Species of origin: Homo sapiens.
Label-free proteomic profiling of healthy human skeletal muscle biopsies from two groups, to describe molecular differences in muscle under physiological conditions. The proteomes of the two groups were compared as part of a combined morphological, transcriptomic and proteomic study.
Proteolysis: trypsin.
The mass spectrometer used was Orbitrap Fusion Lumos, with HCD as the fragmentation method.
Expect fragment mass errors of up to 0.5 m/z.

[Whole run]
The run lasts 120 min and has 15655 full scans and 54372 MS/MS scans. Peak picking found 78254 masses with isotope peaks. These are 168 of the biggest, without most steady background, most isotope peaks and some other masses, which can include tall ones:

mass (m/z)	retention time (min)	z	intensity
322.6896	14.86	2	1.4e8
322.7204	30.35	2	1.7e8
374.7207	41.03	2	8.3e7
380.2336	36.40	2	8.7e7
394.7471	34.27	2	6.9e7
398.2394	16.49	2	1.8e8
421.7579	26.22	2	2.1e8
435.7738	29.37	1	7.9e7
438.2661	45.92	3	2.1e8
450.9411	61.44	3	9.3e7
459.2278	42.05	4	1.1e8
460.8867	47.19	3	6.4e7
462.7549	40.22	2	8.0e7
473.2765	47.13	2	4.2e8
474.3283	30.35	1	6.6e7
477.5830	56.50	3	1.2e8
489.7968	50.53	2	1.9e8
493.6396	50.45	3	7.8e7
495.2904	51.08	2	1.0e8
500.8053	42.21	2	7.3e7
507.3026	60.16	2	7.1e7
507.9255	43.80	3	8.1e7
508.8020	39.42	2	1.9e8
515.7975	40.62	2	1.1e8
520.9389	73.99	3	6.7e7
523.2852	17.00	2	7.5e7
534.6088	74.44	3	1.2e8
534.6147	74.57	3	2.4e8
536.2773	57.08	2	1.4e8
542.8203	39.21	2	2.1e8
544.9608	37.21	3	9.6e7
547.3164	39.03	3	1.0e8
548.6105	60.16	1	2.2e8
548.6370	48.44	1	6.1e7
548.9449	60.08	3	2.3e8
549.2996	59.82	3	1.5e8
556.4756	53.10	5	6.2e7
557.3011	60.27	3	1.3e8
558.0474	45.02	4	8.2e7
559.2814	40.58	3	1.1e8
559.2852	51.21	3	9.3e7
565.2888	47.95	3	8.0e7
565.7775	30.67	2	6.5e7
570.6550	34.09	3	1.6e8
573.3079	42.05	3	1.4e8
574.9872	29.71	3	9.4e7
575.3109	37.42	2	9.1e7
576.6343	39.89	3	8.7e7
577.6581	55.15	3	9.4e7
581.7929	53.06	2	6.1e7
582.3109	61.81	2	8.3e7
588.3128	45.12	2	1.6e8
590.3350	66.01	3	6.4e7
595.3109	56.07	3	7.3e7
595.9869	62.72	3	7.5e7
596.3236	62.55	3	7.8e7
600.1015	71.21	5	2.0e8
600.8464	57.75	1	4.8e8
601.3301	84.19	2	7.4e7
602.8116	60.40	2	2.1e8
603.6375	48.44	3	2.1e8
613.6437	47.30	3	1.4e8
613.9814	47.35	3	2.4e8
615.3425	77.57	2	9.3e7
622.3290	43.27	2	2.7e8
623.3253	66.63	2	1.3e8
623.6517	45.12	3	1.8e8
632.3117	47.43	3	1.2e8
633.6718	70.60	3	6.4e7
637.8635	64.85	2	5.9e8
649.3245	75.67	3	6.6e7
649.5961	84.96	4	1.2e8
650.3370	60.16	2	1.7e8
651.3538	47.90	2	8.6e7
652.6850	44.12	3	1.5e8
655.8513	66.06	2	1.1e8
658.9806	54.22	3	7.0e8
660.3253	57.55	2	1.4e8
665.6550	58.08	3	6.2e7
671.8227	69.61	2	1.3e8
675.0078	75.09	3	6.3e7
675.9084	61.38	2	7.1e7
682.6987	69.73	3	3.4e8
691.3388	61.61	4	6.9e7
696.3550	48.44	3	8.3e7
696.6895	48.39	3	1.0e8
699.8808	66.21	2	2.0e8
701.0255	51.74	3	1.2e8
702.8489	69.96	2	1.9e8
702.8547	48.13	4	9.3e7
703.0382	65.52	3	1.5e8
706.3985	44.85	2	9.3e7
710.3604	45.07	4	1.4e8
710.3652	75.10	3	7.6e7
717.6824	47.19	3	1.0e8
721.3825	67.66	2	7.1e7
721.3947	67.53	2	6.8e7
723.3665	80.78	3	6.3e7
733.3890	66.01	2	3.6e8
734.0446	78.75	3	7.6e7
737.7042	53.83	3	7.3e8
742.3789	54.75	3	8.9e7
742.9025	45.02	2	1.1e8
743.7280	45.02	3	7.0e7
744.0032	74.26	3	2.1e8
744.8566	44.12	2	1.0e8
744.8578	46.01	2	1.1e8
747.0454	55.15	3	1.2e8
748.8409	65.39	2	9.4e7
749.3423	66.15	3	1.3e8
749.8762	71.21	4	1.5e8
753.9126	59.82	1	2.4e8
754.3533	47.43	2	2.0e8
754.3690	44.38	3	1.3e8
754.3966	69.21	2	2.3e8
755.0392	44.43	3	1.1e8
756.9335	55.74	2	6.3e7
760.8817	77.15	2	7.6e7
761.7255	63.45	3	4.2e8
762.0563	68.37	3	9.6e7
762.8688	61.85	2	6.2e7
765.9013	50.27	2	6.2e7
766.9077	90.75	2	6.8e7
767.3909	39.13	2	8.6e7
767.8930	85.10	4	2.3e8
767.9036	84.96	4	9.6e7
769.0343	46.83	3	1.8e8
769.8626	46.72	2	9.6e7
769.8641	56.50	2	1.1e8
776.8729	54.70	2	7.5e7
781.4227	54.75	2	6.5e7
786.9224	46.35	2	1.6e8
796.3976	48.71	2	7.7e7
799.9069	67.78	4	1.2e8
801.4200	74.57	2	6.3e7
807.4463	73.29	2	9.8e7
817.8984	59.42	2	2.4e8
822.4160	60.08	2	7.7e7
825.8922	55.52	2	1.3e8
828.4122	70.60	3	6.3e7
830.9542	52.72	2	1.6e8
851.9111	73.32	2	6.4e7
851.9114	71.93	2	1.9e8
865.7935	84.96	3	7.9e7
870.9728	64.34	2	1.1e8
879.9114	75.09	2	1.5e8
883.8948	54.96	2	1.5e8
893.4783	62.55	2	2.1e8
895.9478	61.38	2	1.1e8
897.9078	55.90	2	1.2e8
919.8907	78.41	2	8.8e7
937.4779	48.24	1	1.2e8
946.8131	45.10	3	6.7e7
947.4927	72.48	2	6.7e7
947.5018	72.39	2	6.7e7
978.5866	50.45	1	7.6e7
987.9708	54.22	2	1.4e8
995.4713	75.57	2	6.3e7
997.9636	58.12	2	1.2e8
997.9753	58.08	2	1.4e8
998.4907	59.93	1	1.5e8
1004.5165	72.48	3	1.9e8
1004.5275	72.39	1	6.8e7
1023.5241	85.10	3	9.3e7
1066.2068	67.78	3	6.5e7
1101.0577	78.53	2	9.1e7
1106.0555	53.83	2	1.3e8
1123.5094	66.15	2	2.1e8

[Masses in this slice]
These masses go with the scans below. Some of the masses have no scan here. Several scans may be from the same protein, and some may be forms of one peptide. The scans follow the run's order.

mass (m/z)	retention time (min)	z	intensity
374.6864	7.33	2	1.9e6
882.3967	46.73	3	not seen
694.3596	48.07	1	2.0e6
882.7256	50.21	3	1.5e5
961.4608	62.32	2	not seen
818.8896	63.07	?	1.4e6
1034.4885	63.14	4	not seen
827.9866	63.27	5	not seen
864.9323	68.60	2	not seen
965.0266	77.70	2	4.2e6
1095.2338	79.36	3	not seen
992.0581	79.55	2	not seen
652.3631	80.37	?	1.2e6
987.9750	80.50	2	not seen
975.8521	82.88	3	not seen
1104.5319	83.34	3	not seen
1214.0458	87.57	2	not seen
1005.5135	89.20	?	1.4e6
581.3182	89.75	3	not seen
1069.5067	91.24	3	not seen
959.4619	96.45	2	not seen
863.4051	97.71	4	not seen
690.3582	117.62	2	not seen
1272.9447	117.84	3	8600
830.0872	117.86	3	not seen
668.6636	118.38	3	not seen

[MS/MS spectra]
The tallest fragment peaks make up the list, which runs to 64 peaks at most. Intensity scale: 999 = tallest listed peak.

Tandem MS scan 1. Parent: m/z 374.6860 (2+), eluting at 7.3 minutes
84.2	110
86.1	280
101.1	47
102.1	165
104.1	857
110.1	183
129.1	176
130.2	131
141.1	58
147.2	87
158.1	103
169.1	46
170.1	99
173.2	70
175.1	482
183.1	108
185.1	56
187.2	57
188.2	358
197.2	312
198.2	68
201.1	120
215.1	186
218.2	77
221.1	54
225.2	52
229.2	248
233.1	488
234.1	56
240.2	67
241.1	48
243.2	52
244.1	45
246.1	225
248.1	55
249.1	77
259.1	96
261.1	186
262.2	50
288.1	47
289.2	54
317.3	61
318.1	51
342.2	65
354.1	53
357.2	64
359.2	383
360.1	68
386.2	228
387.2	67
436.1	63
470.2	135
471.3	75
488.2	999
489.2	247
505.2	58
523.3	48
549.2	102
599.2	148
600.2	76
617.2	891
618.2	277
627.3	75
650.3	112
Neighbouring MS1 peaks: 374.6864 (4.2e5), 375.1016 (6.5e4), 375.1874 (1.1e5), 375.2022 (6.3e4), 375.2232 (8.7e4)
Peptide candidates:
  (ac)-MSGIGNK (0.99)
Annotated peaks: y1 at 147.2; y5 at 488.2; y1-H2O at 129.1; b5-H2O at 470.2; a2 at 233.1; b2 or y2 at 261.1; L/I immonium at 86.1; M immonium at 104.1; y5 13C at 489.2

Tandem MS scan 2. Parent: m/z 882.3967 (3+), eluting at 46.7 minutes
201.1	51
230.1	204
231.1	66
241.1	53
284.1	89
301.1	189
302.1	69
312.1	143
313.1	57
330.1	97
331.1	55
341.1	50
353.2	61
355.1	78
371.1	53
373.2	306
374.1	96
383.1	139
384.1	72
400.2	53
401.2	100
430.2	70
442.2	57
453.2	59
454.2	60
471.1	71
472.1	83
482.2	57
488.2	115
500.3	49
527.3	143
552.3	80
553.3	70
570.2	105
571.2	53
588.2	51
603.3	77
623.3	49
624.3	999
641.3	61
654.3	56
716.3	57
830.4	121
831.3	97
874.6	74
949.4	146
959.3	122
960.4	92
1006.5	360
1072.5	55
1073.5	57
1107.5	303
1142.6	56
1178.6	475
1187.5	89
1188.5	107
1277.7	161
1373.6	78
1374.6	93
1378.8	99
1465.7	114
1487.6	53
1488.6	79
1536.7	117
Peptide candidates:
  EEAAVATEAASQNGEDLENLDDPEK (0.99)
Annotated peaks: y3 at 373.2; y4 at 488.2; y5 at 603.3; y6 at 716.3; y7 at 830.4; y8 at 959.3; y9 at 1072.5; y10 at 1187.5; y12 at 1373.6; y13 at 1487.6; y20^2 at 1073.5; b3 at 330.1; b4 at 401.2; b5 at 500.3; y3-H2O at 355.1; y4-NH3 at 471.1; b2-H2O at 241.1; b3-H2O at 312.1; b4-H2O at 383.1; b5-H2O at 482.2; b7-H2O at 654.3; a5 or b10^2 at 472.1; y3 13C at 374.1; y8 13C at 960.4

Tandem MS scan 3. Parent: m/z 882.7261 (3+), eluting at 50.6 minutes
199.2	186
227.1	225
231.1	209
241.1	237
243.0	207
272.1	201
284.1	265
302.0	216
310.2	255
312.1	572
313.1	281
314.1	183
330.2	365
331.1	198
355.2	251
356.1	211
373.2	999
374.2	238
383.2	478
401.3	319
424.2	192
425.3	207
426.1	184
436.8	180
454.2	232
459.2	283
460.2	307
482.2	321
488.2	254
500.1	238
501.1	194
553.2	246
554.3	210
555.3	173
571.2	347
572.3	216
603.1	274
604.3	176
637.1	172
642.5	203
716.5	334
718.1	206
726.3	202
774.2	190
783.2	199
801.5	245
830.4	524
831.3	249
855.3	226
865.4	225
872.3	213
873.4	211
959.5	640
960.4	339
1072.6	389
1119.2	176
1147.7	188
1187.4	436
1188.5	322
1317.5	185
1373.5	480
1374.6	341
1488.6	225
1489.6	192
Compared with scan 2, the neutral mass is about 0.99 Da heavier. The peaks in common include scan 2's y4, y5, y6, y7, y8, y9, y10 and y12.
Peptide candidates:
  EEAAVATEAASQN(deam)GEDLENLDDPEK (0.85)
  EEAAVATEAASQNGEDLENLDDPEK with an M+1 precursor (0.05)
Annotated peaks (best match): y3 at 373.2; y4 at 488.2; y5 at 603.1; y6 at 716.5; y7 at 830.4; y8 at 959.5; y9 at 1072.6; y10 at 1187.4; y12 at 1373.5; y13 at 1488.6; b3 at 330.2; b4 at 401.3; b5 at 500.1; b6 at 571.2; b8 at 801.5; b9 at 872.3; b13^2 at 637.1; y3-H2O at 355.2; b2-H2O at 241.1; b3-H2O at 312.1; b4-H2O at 383.2; b5-H2O at 482.2; b6-H2O at 553.2; a2 at 231.1; a3 or y5^2 at 302.0; y3 13C at 374.2; y7 13C at 831.3; y8 13C at 960.4; y10 13C at 1188.5; y12 13C at 1374.6; y13 13C at 1489.6

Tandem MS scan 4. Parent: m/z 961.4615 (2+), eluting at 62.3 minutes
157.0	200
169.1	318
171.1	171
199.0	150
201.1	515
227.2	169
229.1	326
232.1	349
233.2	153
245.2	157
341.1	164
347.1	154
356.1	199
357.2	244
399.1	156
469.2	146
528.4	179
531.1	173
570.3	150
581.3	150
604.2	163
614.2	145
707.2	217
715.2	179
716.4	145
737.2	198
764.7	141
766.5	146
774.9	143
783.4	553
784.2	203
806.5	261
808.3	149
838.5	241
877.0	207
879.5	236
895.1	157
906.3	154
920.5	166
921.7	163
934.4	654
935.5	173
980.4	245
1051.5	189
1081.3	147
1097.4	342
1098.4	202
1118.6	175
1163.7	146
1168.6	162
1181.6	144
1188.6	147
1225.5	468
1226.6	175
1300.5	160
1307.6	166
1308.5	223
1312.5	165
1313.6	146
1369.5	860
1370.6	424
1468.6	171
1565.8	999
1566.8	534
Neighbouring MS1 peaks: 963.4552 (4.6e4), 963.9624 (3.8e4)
Peptide candidates:
  DLQPVGSGAYGAVCSAVDGR (0.99)
Annotated peaks: y2 at 232.1; y3 at 347.1; y6 at 604.2; y7 at 707.2; y8 at 806.5; y10 at 934.4; y11 at 1097.4; y12 at 1168.6; y13 at 1225.5; y14 at 1312.5; y15 at 1369.5; y16 at 1468.6; y17 at 1565.8; y17^2 at 783.4; b2 at 229.1; b3 at 357.2; y1-H2O at 157.0; y18-H2O^2 at 838.5; y19-H2O^2 at 895.1; b8-NH3 at 737.2; b9-NH3 at 808.3; b14-H2O at 1300.5; a2 at 201.1; y10 13C at 935.5; y11 13C at 1098.4; y13 13C at 1226.6; y14 13C at 1313.6; y15 13C at 1370.6; y17 13C at 1566.8

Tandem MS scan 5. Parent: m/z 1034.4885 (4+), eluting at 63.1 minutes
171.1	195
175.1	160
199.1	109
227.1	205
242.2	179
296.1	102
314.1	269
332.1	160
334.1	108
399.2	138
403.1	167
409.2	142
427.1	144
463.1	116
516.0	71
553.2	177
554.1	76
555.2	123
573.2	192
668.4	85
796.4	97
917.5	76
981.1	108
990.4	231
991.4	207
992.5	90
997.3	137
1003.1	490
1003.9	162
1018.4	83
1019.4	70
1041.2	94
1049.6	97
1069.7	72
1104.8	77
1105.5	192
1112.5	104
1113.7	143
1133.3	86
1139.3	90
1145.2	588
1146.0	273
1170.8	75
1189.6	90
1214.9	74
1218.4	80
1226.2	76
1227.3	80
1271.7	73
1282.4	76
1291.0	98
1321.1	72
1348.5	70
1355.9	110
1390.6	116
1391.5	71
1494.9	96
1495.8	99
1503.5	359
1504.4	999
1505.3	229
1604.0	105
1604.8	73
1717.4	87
Peptide candidates:
  AVASEDMPESLPEAEQLLQQHAGIKDEIDGHQDSYQR (0.90)
Annotated peaks: y1 at 175.1; y4 at 553.2; y5 at 668.4; y6 at 796.4; y6^2 at 399.2; y8 at 990.4; y9 at 1105.5; y10 at 1218.4; y21^2 at 1226.2; y24^2 at 1390.6; y26^2 at 1503.5; b2 at 171.1; b3 at 242.2; b6 at 573.2; b36^3 at 1321.1; b6-H2O at 555.2; b11-H2O or y29^3 at 1112.5; y4 13C at 554.1

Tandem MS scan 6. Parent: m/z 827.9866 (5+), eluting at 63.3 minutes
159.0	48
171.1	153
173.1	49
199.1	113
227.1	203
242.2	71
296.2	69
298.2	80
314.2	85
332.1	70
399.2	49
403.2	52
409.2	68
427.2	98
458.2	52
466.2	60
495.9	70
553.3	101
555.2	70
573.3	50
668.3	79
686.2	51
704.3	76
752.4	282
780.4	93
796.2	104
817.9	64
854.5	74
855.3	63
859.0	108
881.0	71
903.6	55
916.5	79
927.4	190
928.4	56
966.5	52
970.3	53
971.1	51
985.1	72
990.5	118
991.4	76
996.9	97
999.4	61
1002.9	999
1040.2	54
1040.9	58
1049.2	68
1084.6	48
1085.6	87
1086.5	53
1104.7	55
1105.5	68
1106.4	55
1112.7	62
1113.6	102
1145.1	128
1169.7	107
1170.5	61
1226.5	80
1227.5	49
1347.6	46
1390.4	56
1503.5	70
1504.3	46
Peptide candidates:
  AVASEDMPESLPEAEQLLQ(deam)QHAGIKDEIDGHQDSYQR (0.40)
  AVASEDMPESLPEAEQLLQQ(deam)HAGIKDEIDGHQDSYQR (0.25)
  AVASEDMPESLPEAEQLLQQHAGIKDEIDGHQDSYQR with an M+1 precursor (0.15)
  AVASEDMPESLPEAEQ(deam)LLQQHAGIKDEIDGHQDSYQR (0.15)
Annotated peaks (best match): y3 at 466.2; y4 at 553.3; y5 at 668.3; y6 at 796.2; y8 at 990.5; y9 at 1105.5; y11 at 1347.6; y15^2 at 881.0; y17^2 at 985.1; y18^2 at 1049.2; y19^2 at 1113.6; y20^3 at 780.4; y24^3 at 927.4; y26^3 at 1002.9; y30^3 at 1145.1; b2 at 171.1; b3 at 242.2; b5 at 458.2; b6 at 573.3; b7 at 704.3; b20^2 at 1084.6; y26-H2O^3 at 996.9; b6-H2O at 555.2; b7-H2O at 686.2; b10-H2O at 999.4; y8 13C at 991.4; y9 13C at 1106.4

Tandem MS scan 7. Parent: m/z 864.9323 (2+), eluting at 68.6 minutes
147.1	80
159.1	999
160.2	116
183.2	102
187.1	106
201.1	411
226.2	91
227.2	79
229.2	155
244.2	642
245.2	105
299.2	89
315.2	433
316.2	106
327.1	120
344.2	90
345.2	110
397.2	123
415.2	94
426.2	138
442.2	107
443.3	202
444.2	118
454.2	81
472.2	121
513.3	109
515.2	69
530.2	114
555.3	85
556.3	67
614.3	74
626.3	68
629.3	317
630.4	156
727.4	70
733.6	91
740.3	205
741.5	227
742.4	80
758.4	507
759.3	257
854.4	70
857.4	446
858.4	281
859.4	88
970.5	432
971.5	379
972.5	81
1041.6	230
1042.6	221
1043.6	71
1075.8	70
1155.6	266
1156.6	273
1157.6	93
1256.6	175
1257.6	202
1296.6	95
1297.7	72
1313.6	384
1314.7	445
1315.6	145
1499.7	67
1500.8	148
Peptide candidates:
  EVWGTN(deam)ALVEWQAPK (0.90)
  EVWGTNALVEWQ(deam)APK (0.05)
Annotated peaks (best match): y1 at 147.1; y2 at 244.2; y3 at 315.2; y4 at 443.3; y5 at 629.3; y6 at 758.4; y7 at 857.4; y8 at 970.5; y9 at 1041.6; y10 at 1156.6; y11 at 1257.6; y12 at 1314.7; y13 at 1500.8; b2 at 229.2; b3 at 415.2; b4 at 472.2; y2-H2O at 226.2; y4-NH3 at 426.2; y6-H2O at 740.3; y12-H2O at 1296.6; b3-H2O at 397.2; b4-H2O at 454.2; b5-H2O at 555.3; b8-H2O at 854.4; a2 at 201.1; W immonium at 159.1; y5 13C at 630.4; y7 13C at 858.4; y10 13C at 1157.6; y12 13C at 1315.6

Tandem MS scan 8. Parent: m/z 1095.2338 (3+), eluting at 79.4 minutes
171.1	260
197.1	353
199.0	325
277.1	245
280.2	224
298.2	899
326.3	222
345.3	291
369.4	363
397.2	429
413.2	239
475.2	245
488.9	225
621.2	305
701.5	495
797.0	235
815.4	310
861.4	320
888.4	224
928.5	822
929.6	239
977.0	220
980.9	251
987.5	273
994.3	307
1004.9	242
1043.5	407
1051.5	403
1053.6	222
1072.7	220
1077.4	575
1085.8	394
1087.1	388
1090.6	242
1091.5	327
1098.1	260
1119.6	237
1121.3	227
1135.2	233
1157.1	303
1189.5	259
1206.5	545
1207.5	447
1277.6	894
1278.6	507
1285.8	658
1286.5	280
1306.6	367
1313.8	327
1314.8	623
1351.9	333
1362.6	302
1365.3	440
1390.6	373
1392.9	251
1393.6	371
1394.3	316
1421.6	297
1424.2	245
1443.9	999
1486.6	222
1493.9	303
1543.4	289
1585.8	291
Peptide candidates:
  TPVVTGTGPNFSLGELQGHLAYDLNPASTGLR with an M+1 precursor (0.70)
  TPVVTGTGPN(deam)FSLGELQGHLAYDLNPASTGLR (0.05)
  TPVVTGTGPNFSLGELQ(deam)GHLAYDLNPASTGLR (0.05)
Annotated peaks (best match): y3 at 345.3; y7 at 701.5; y8 at 815.4; y9 at 928.5; y10 at 1043.5; y11 at 1206.5; y12 at 1277.6; y13 at 1390.6; y24^2 at 1285.8; y27^2 at 1393.6; y28^2 at 1443.9; b2 at 199.0; b3 at 298.2; b4 at 397.2; y11-NH3 at 1189.5; b3-H2O at 280.2; a2 at 171.1; y9 13C at 929.6; y11 13C at 1207.5; y12 13C at 1278.6

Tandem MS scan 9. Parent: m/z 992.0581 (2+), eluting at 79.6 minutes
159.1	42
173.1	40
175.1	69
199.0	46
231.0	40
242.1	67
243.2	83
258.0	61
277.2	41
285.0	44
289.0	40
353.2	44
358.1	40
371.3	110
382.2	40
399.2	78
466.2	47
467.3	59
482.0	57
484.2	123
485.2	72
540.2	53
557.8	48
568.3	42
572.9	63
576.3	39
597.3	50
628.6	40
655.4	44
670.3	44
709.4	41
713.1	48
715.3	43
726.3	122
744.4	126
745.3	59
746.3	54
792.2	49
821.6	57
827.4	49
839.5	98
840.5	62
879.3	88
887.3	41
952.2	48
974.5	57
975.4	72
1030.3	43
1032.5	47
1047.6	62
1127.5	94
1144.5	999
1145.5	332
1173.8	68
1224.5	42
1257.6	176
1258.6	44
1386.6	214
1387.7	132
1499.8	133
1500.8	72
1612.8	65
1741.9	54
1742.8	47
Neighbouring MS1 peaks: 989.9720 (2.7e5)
Peptide candidates:
  LKELIELPPFEIVTGER (0.99)
Annotated peaks: y1 at 175.1; y9 at 1047.6; y10 at 1144.5; y10^2 at 572.9; y11 at 1257.6; y12 at 1386.6; y13 at 1499.8; y14 at 1612.8; y15 at 1741.9; b2 at 242.1; b3 at 371.3; b4 at 484.2; b5 at 597.3; b6 at 726.3; b7 at 839.5; y10-NH3 at 1127.5; b3-H2O at 353.2; b4-H2O at 466.2; b4-NH3 at 467.3; b6-NH3 at 709.4; b7 13C at 840.5; y10 13C at 1145.5; y11 13C at 1258.6; y12 13C at 1387.7; y13 13C at 1500.8; y15 13C at 1742.8

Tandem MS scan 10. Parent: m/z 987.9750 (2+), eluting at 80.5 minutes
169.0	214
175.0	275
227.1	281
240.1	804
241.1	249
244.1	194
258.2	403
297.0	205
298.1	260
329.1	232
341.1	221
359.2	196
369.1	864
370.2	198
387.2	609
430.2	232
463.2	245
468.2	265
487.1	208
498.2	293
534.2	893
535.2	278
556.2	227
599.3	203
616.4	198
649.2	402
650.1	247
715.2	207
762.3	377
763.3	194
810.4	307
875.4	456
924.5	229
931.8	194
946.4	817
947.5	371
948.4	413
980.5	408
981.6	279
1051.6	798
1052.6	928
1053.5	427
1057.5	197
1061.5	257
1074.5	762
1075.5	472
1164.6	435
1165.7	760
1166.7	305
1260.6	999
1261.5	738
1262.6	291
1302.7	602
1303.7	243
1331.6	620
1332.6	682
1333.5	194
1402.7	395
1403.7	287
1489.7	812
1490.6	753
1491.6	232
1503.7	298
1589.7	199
Peptide candidates:
  EQEVSAAWQALLDAC(cam)AGR (0.99)
Annotated peaks: y1 at 175.0; y4 at 463.2; y5 at 534.2; y6 at 649.2; y7 at 762.3; y8 at 875.4; y9 at 946.4; y10 at 1074.5; y11 at 1260.6; y12 at 1331.6; y13 at 1402.7; y14 at 1489.7; b2 at 258.2; b3 at 387.2; b7 at 715.2; y10-NH3 at 1057.5; b2-H2O at 240.1; b3-H2O at 369.1; b4-H2O at 468.2; b5-NH3 at 556.2; a3 at 359.2; b3-H2O 13C at 370.2; y5 13C at 535.2; y7 13C at 763.3; y9 13C at 947.5; y10 13C at 1075.5; y11 13C at 1261.5; y13 13C at 1403.7; y14 13C at 1490.6

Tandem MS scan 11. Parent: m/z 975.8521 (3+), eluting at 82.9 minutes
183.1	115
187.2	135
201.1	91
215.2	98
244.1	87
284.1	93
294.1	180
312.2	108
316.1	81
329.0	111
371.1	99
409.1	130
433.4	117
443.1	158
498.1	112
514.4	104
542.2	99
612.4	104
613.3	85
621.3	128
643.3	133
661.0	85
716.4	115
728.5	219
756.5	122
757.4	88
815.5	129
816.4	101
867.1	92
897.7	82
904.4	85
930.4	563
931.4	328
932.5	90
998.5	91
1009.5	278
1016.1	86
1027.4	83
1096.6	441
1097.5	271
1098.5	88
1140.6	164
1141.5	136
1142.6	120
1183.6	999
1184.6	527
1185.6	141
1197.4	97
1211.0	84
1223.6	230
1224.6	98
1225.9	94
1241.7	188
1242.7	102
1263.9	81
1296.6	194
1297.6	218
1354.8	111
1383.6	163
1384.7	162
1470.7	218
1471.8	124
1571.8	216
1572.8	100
Peptide candidates:
  YRIPADVDPLTITSSLSSD(-h2o)GVLTVNGPR (0.85)
Annotated peaks: y3 at 329.0; y4 at 443.1; y5 at 542.2; y6 at 643.3; y7 at 756.5; y10 at 1009.5; y11 at 1096.6; y12 at 1183.6; y13 at 1296.6; y14 at 1383.6; y15 at 1470.7; y16 at 1571.8; b6 at 716.4; b8 at 930.4; b9 at 1027.4; b9^2 at 514.4; b10 at 1140.6; b11 at 1241.7; b11^2 at 621.3; b12 at 1354.8; b13^2 at 728.5; b11-H2O at 1223.6; b7 or b15^2 at 815.5; y20^2 or b19-H2O^2 at 998.5; b8 13C at 931.4; y11 13C at 1097.5; b10 13C at 1141.5; y12 13C at 1184.6; b11 13C at 1242.7; y14 13C at 1384.7; y15 13C at 1471.8; y16 13C at 1572.8

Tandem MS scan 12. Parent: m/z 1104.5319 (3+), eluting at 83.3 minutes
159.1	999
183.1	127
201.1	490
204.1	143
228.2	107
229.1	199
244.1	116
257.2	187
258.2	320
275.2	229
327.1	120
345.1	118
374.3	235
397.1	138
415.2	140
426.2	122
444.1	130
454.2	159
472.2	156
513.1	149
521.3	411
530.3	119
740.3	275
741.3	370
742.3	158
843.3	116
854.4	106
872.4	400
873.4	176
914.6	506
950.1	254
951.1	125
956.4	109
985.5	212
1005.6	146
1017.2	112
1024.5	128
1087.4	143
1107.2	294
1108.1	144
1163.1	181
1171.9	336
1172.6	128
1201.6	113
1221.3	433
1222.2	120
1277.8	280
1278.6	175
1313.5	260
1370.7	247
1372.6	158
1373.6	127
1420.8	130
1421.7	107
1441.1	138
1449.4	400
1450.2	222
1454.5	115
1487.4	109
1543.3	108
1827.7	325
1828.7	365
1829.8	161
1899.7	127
Against scan 7, this peptide measures about 1582.72 Da heavier. Recurring here: that scan's b2, b3 and b4.
Peptide candidates:
  EVWGTNALVEWQAPKDDGNSEIMGYFVQK (0.99)
Annotated peaks: y2 at 275.2; y3 at 374.3; y4 at 521.3; y7 at 872.4; y8 at 985.5; y10 at 1201.6; y12 at 1372.6; y16 at 1827.7; y16^2 at 914.6; y17^2 at 950.1; y19^2 at 1107.2; y20^2 at 1171.9; y21^2 at 1221.3; y22^2 at 1277.8; y23^2 at 1313.5; y25^2 at 1420.8; y26^2 at 1449.4; b2 at 229.1; b3 at 415.2; b4 at 472.2; y2-H2O at 257.2; y2-NH3 at 258.2; b3-H2O at 397.1; b4-H2O at 454.2; b7-H2O at 740.3; a2 at 201.1; y6 or b7-NH3 at 741.3; b8-NH3 or y7-H2O at 854.4; W immonium at 159.1; y7 13C at 873.4; y12 13C at 1373.6; y16 13C at 1828.7

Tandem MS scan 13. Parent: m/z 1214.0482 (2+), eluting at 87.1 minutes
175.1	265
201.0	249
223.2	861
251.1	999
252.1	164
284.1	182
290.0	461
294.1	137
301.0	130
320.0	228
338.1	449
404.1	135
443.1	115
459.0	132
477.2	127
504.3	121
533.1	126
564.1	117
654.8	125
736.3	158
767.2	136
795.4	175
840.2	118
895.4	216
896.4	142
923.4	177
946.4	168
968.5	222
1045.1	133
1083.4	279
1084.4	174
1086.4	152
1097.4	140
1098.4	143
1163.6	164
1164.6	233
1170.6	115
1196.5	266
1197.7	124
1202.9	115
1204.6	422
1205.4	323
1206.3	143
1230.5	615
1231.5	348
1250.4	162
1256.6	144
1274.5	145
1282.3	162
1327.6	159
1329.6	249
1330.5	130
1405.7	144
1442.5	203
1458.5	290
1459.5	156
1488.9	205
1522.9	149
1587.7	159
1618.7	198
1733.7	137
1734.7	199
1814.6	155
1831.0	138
Peptide candidates:
  HLSPEEFQEVFGMSIEEFDR with an M+1 precursor (0.75)
  HLSPEEFQ(deam)EVFGMSIEEFDR (0.05)
Annotated peaks (best match): y1 at 175.1; y2 at 290.0; y7 at 895.4; y9 at 1083.4; y10 at 1230.5; y11 at 1329.6; y12 at 1458.5; y14 at 1733.7; y17^2 at 1045.1; b2 at 251.1; b3 at 338.1; b7 at 840.2; b8 at 968.5; b9 at 1097.4; b10 at 1196.5; b14 at 1618.7; a2 at 223.2; prec-H2O^2 at 1204.6; y7 13C at 896.4; y9 13C at 1084.4; y10 13C at 1231.5; y11 13C at 1330.5; y12 13C at 1459.5

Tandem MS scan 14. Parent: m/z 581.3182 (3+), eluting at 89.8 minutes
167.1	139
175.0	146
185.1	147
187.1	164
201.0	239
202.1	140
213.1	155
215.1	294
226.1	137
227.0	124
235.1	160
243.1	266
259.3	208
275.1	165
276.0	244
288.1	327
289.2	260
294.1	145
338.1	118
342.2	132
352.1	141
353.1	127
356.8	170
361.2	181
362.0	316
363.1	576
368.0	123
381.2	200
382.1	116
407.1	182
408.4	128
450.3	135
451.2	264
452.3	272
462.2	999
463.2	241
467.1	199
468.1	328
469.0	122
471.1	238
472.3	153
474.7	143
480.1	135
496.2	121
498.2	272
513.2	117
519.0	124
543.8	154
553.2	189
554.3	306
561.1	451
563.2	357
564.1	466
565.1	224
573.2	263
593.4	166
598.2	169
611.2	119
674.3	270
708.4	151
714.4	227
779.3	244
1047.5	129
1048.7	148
Against scan 9, the neutral mass is about 241.17 Da lighter. Shared peaks include scan 9's y1 and y9. Shifted by that mass: scan 9's b4 to 243.1 (b2 here), b7 to 598.2 (b5 here).
Peptide candidates:
  ELIELPPFEIVTGER (0.99)
Annotated peaks: y1 at 175.0; y3 at 361.2; y4 at 462.2; y5 at 561.1; y6 at 674.3; y9 at 1047.5; b2 at 243.1; b5 at 598.2; a2 at 215.1; b3-H2O or y6^2 at 338.1; y4 13C at 463.2

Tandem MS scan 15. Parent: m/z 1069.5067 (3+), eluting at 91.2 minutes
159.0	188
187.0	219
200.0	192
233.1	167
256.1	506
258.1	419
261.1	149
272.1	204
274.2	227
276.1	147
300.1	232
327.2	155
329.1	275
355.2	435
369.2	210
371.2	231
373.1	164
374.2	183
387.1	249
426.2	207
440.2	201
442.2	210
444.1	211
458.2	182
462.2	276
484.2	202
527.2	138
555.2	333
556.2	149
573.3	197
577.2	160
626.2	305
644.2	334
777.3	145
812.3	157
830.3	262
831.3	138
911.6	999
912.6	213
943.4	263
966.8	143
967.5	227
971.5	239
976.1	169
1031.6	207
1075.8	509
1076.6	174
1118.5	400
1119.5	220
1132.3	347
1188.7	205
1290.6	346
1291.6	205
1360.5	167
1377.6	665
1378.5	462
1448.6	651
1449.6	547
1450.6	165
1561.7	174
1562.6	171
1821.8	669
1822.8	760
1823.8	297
Peptide candidates:
  DASVAEAWLIAQEPYLASGDFGHTVDSVEK with an M+1 precursor (0.50)
  DASVAEAWLIAQ(deam)EPYLASGDFGHTVDSVEK (0.35)
Annotated peaks (best match): y2 at 276.1; y4 at 462.2; y5 at 577.2; y7 at 777.3; y8^2 at 458.2; y9 at 971.5; y10 at 1118.5; y12 at 1290.6; y13 at 1377.6; y14 at 1448.6; y15 at 1561.7; y17 at 1821.8; y17^2 at 911.6; y18^2 at 976.1; y20^2 at 1075.8; y21^2 at 1132.3; y22^2 at 1188.7; b2 at 187.0; b3 at 274.2; b4 at 373.1; b5 at 444.1; b6 at 573.3; b7 at 644.2; b8 at 830.3; b9 at 943.4; y2-H2O at 258.1; y13-NH3 at 1360.5; b3-H2O at 256.1; b4-H2O at 355.2; b5-H2O at 426.2; b6-H2O at 555.2; b7-H2O at 626.2; b8-H2O at 812.3; W immonium at 159.0; b6-H2O 13C at 556.2; b8 13C at 831.3; y10 13C at 1119.5; y12 13C at 1291.6; y13 13C at 1378.5; y14 13C at 1449.6; y15 13C at 1562.6; y17 13C at 1822.8

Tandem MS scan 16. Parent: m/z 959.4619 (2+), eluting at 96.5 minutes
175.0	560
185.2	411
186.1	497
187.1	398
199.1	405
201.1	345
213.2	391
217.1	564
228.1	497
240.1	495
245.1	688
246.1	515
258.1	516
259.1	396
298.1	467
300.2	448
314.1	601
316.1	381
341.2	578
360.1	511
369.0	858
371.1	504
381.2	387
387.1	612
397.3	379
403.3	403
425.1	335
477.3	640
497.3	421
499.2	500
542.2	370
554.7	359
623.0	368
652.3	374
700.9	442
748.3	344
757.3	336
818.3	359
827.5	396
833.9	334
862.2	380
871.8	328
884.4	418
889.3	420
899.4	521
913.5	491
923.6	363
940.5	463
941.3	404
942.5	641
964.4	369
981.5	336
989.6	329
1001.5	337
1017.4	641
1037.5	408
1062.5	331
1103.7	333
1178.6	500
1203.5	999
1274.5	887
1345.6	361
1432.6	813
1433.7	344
Against scan 10, this peptide measures about 57.03 Da lighter. Recurring here: that scan's b2, b3 and y1. Shifted by that mass: that scan's y5 to 477.3, y8 to 818.3, y9 to 889.3, y10 to 1017.4, y11 to 1203.5.
Peptide candidates:
  EQEVSAAWQALLDACAGR (0.99)
Annotated peaks: y1 at 175.0; y5 at 477.3; y8 at 818.3; y9 at 889.3; y10 at 1017.4; y11 at 1203.5; y12 at 1274.5; y13 at 1345.6; y14 at 1432.6; b2 at 258.1; b3 at 387.1; b2-H2O at 240.1; y14 13C at 1433.7

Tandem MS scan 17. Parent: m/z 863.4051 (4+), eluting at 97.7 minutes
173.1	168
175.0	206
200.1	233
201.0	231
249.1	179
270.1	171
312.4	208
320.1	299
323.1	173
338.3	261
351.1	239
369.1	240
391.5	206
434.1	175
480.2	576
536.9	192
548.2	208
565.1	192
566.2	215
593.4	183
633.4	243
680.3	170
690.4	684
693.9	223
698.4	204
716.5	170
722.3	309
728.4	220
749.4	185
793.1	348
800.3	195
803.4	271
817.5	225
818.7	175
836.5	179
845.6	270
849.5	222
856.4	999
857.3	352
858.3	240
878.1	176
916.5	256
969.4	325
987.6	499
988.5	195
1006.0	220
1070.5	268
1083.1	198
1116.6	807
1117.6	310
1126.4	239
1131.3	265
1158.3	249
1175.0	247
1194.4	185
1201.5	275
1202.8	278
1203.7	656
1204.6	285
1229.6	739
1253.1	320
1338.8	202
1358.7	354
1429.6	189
Peptide candidates:
  SSYLNIVGLVGSIDNDFC(cam)GTDMTIGTDSALHR plus a sodium ion in place of a proton (+21.982 Da), site not determined (0.90)
Annotated peaks: y6 at 698.4; y8 at 856.4; y9 at 969.4; y10 at 1070.5; y11 at 1201.5; y18^2 at 1006.0; y20^2 at 1131.3; y21^2 at 1175.0; y22^2 at 1202.8; b5 at 565.1; y6-H2O at 680.3; b3-H2O at 320.1; b5-NH3 at 548.2; b21-H2O^2 at 1116.6; a7 at 749.4; y1 or b2 at 175.0; y8 13C at 857.3

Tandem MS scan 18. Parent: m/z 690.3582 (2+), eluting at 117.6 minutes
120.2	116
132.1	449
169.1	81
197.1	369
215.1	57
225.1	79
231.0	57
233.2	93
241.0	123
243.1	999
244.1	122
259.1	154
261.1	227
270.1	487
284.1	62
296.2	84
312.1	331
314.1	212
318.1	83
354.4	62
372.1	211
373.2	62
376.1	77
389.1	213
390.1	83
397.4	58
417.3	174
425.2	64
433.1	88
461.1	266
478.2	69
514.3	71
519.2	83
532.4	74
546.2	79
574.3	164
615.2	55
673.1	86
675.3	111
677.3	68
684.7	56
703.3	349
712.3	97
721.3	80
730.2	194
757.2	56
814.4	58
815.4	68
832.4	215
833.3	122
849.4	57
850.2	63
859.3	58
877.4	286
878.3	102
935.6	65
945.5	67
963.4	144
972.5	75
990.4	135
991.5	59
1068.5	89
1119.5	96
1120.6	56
Peptide candidates:
  VGLFPTDFLEEI (0.99)
Annotated peaks: y1 at 132.1; y2 at 261.1; y3 at 390.1; y8 at 963.4; b3 at 270.1; b4 at 417.3; b5 at 514.3; b6 at 615.2; b7 at 730.2; b8 at 877.4; b9 at 990.4; b10 at 1119.5; y3-H2O at 372.1; y8-H2O at 945.5; b7-H2O at 712.3; b8-H2O at 859.3; b9-H2O at 972.5; a4 at 389.1; y3-H2O 13C at 373.2; b8 13C at 878.3; b9 13C at 991.5; b10 13C at 1120.6

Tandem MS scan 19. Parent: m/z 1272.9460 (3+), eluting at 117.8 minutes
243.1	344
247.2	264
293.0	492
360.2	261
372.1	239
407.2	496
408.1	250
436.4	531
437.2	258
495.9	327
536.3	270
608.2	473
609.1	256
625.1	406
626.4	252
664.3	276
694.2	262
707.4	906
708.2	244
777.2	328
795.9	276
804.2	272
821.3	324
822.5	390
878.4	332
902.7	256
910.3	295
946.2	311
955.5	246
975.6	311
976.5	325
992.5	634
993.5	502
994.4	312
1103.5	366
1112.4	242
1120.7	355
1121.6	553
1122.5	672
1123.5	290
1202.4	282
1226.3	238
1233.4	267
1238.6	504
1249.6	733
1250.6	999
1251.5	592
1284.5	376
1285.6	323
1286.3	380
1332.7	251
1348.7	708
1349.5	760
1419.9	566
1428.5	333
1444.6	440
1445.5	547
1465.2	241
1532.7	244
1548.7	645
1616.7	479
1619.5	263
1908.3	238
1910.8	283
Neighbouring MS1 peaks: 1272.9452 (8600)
Peptide candidates:
  ATPPQIVNGDQYC(cam)GDYELFVEAVEQNTLQEFLK with an M+1 precursor (0.40)
  ATPPQIVN(deam)GDQYC(cam)GDYELFVEAVEQNTLQEFLK (0.40)
Annotated peaks (best match): y3 at 407.2; y4 at 536.3; y5 at 664.3; y6 at 777.2; y8 at 992.5; y9 at 1120.7; y10 at 1249.6; y11 at 1348.7; y12 at 1419.9; y13 at 1548.7; b6 at 608.2; b7 at 707.4; b8 at 821.3; b11 at 1121.6; b13 at 1444.6; b15 at 1616.7; b9 or y7 at 878.4; b11-H2O or y9-NH3 at 1103.5; b12 or b23^2 at 1284.5

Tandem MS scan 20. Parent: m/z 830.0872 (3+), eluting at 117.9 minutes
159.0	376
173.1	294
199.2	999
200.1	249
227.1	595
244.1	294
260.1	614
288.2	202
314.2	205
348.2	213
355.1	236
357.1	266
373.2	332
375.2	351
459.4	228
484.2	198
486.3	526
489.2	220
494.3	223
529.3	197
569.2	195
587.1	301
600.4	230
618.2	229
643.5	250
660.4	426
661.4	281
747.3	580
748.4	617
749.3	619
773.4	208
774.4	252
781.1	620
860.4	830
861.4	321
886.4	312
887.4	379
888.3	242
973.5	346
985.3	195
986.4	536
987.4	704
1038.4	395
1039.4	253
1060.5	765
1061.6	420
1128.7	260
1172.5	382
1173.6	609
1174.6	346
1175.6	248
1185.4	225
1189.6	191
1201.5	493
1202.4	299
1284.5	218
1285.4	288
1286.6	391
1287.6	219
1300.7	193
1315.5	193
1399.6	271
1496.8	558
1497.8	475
Peptide candidates:
  ALYFWNNEYILSLIEENIDK with an M+1 precursor (0.75)
  ALYFWN(deam)NEYILSLIEENIDK (0.05)
  ALYFWNN(deam)EYILSLIEENIDK (0.05)
Annotated peaks (best match): y3 at 375.2; y4 at 489.2; y5 at 618.2; y6 at 747.3; y7 at 860.4; y8 at 973.5; y9 at 1060.5; y10 at 1173.6; y10^2 at 587.1; y11 at 1286.6; b3 at 348.2; b8 at 1038.4; b9 at 1201.5; y2-H2O at 244.1; y3-H2O at 357.1; W immonium at 159.0; y7 13C at 861.4; b8 13C at 1039.4; y9 13C at 1061.6; y10 13C at 1174.6; b9 13C at 1202.4; y11 13C at 1287.6

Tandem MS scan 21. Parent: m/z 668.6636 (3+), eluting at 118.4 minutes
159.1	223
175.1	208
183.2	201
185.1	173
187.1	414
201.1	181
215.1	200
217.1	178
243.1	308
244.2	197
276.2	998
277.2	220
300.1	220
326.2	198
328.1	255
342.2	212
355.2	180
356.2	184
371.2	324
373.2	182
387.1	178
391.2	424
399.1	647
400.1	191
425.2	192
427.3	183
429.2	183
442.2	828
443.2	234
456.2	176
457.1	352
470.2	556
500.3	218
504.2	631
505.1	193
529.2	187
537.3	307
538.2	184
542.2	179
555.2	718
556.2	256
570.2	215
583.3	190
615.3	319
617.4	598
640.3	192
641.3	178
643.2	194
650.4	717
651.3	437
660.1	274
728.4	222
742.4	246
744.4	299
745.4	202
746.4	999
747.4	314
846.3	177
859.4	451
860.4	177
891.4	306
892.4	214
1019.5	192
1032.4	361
Peptide candidates:
  DGLNEMWADLLELIDTR (0.99)
Annotated peaks: y1 at 175.1; y2 at 276.2; y3 at 391.2; y4 at 504.2; y5 at 617.4; y6 at 746.4; y7 at 859.4; b5 at 529.2; b6 at 660.1; b7 at 846.3; b9 at 1032.4; y6-H2O at 728.4; b6-NH3 at 643.2; W immonium at 159.1; y4 13C at 505.1; y6 13C at 747.4; y7 13C at 860.4

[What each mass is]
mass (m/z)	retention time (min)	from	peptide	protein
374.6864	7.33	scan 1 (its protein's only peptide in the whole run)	(ac)-MSGIGNK	RNF20 (rests on one peptide)
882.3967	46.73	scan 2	EEAAVATEAASQNGEDLENLDDPEK	APOBEC2
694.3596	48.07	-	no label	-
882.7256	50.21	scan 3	EEAAVATEAASQN(deam)GEDLENLDDPEK (modification uncertain)	APOBEC2
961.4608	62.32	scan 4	DLQPVGSGAYGAVCSAVDGR	MAPK12
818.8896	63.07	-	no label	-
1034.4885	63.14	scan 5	AVASEDMPESLPEAEQLLQQHAGIKDEIDGHQDSYQR	SPTB
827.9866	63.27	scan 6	AVASEDMPESLPEAEQLLQ(deam)QHAGIKDEIDGHQDSYQR (modification uncertain)	SPTB
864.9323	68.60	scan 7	EVWGTN(deam)ALVEWQAPK (site uncertain)	MYBPC2
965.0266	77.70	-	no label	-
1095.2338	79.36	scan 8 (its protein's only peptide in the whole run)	TPVVTGTGPNFSLGELQGHLAYDLNPASTGLR with an M+1 precursor (modification uncertain)	NFIC (rests on one peptide)
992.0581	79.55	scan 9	LKELIELPPFEIVTGER	APOBEC2
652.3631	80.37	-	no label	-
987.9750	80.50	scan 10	EQEVSAAWQALLDAC(cam)AGR	SPTB
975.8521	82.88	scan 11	YRIPADVDPLTITSSLSSD(-h2o)GVLTVNGPR	CRYAB
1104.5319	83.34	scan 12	EVWGTNALVEWQAPKDDGNSEIMGYFVQK	MYBPC2
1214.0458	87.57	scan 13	HLSPEEFQEVFGMSIEEFDR with an M+1 precursor (uncertain)	ABLIM2, if the peptide is right
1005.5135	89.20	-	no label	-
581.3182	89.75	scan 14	ELIELPPFEIVTGER	APOBEC2
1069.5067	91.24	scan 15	DASVAEAWLIAQEPYLASGDFGHTVDSVEK with an M+1 precursor (uncertain)	SPTB
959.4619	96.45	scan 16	EQEVSAAWQALLDACAGR	SPTB
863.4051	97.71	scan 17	SSYLNIVGLVGSIDNDFC(cam)GTDMTIGTDSALHR + a sodium ion in place of a proton (+21.982 Da) (site open)	PFKM
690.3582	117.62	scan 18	VGLFPTDFLEEI	STAC3
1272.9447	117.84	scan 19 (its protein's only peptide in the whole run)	ATPPQIVNGDQYC(cam)GDYELFVEAVEQNTLQEFLK with an M+1 precursor (modification uncertain)	SH3BGRL3 (rests on one peptide)
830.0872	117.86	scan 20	ALYFWNNEYILSLIEENIDK with an M+1 precursor (modification uncertain)	PPP2R5A
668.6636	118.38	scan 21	DGLNEMWADLLELIDTR	SPTB

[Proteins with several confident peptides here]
- Scans 2, 3, 9 and 14: 3 peptides of C->U-editing enzyme APOBEC-2 (APOBEC2, Q9Y235). These scans cover residues 5-46 of its 224 residues.
- Scans 5, 6, 10, 15, 16 and 21: 4 peptides of Spectrin beta chain, erythrocytic (SPTB, P11277). These scans cover residues 1083-1119, 1773-1789, 1878-1895 and 2017-2046 of its 2137 residues.
- Scans 7 and 12: 2 peptides of Myosin-binding protein C, fast-type (MYBPC2, Q14324). These scans cover residues 943-971 of its 1141 residues.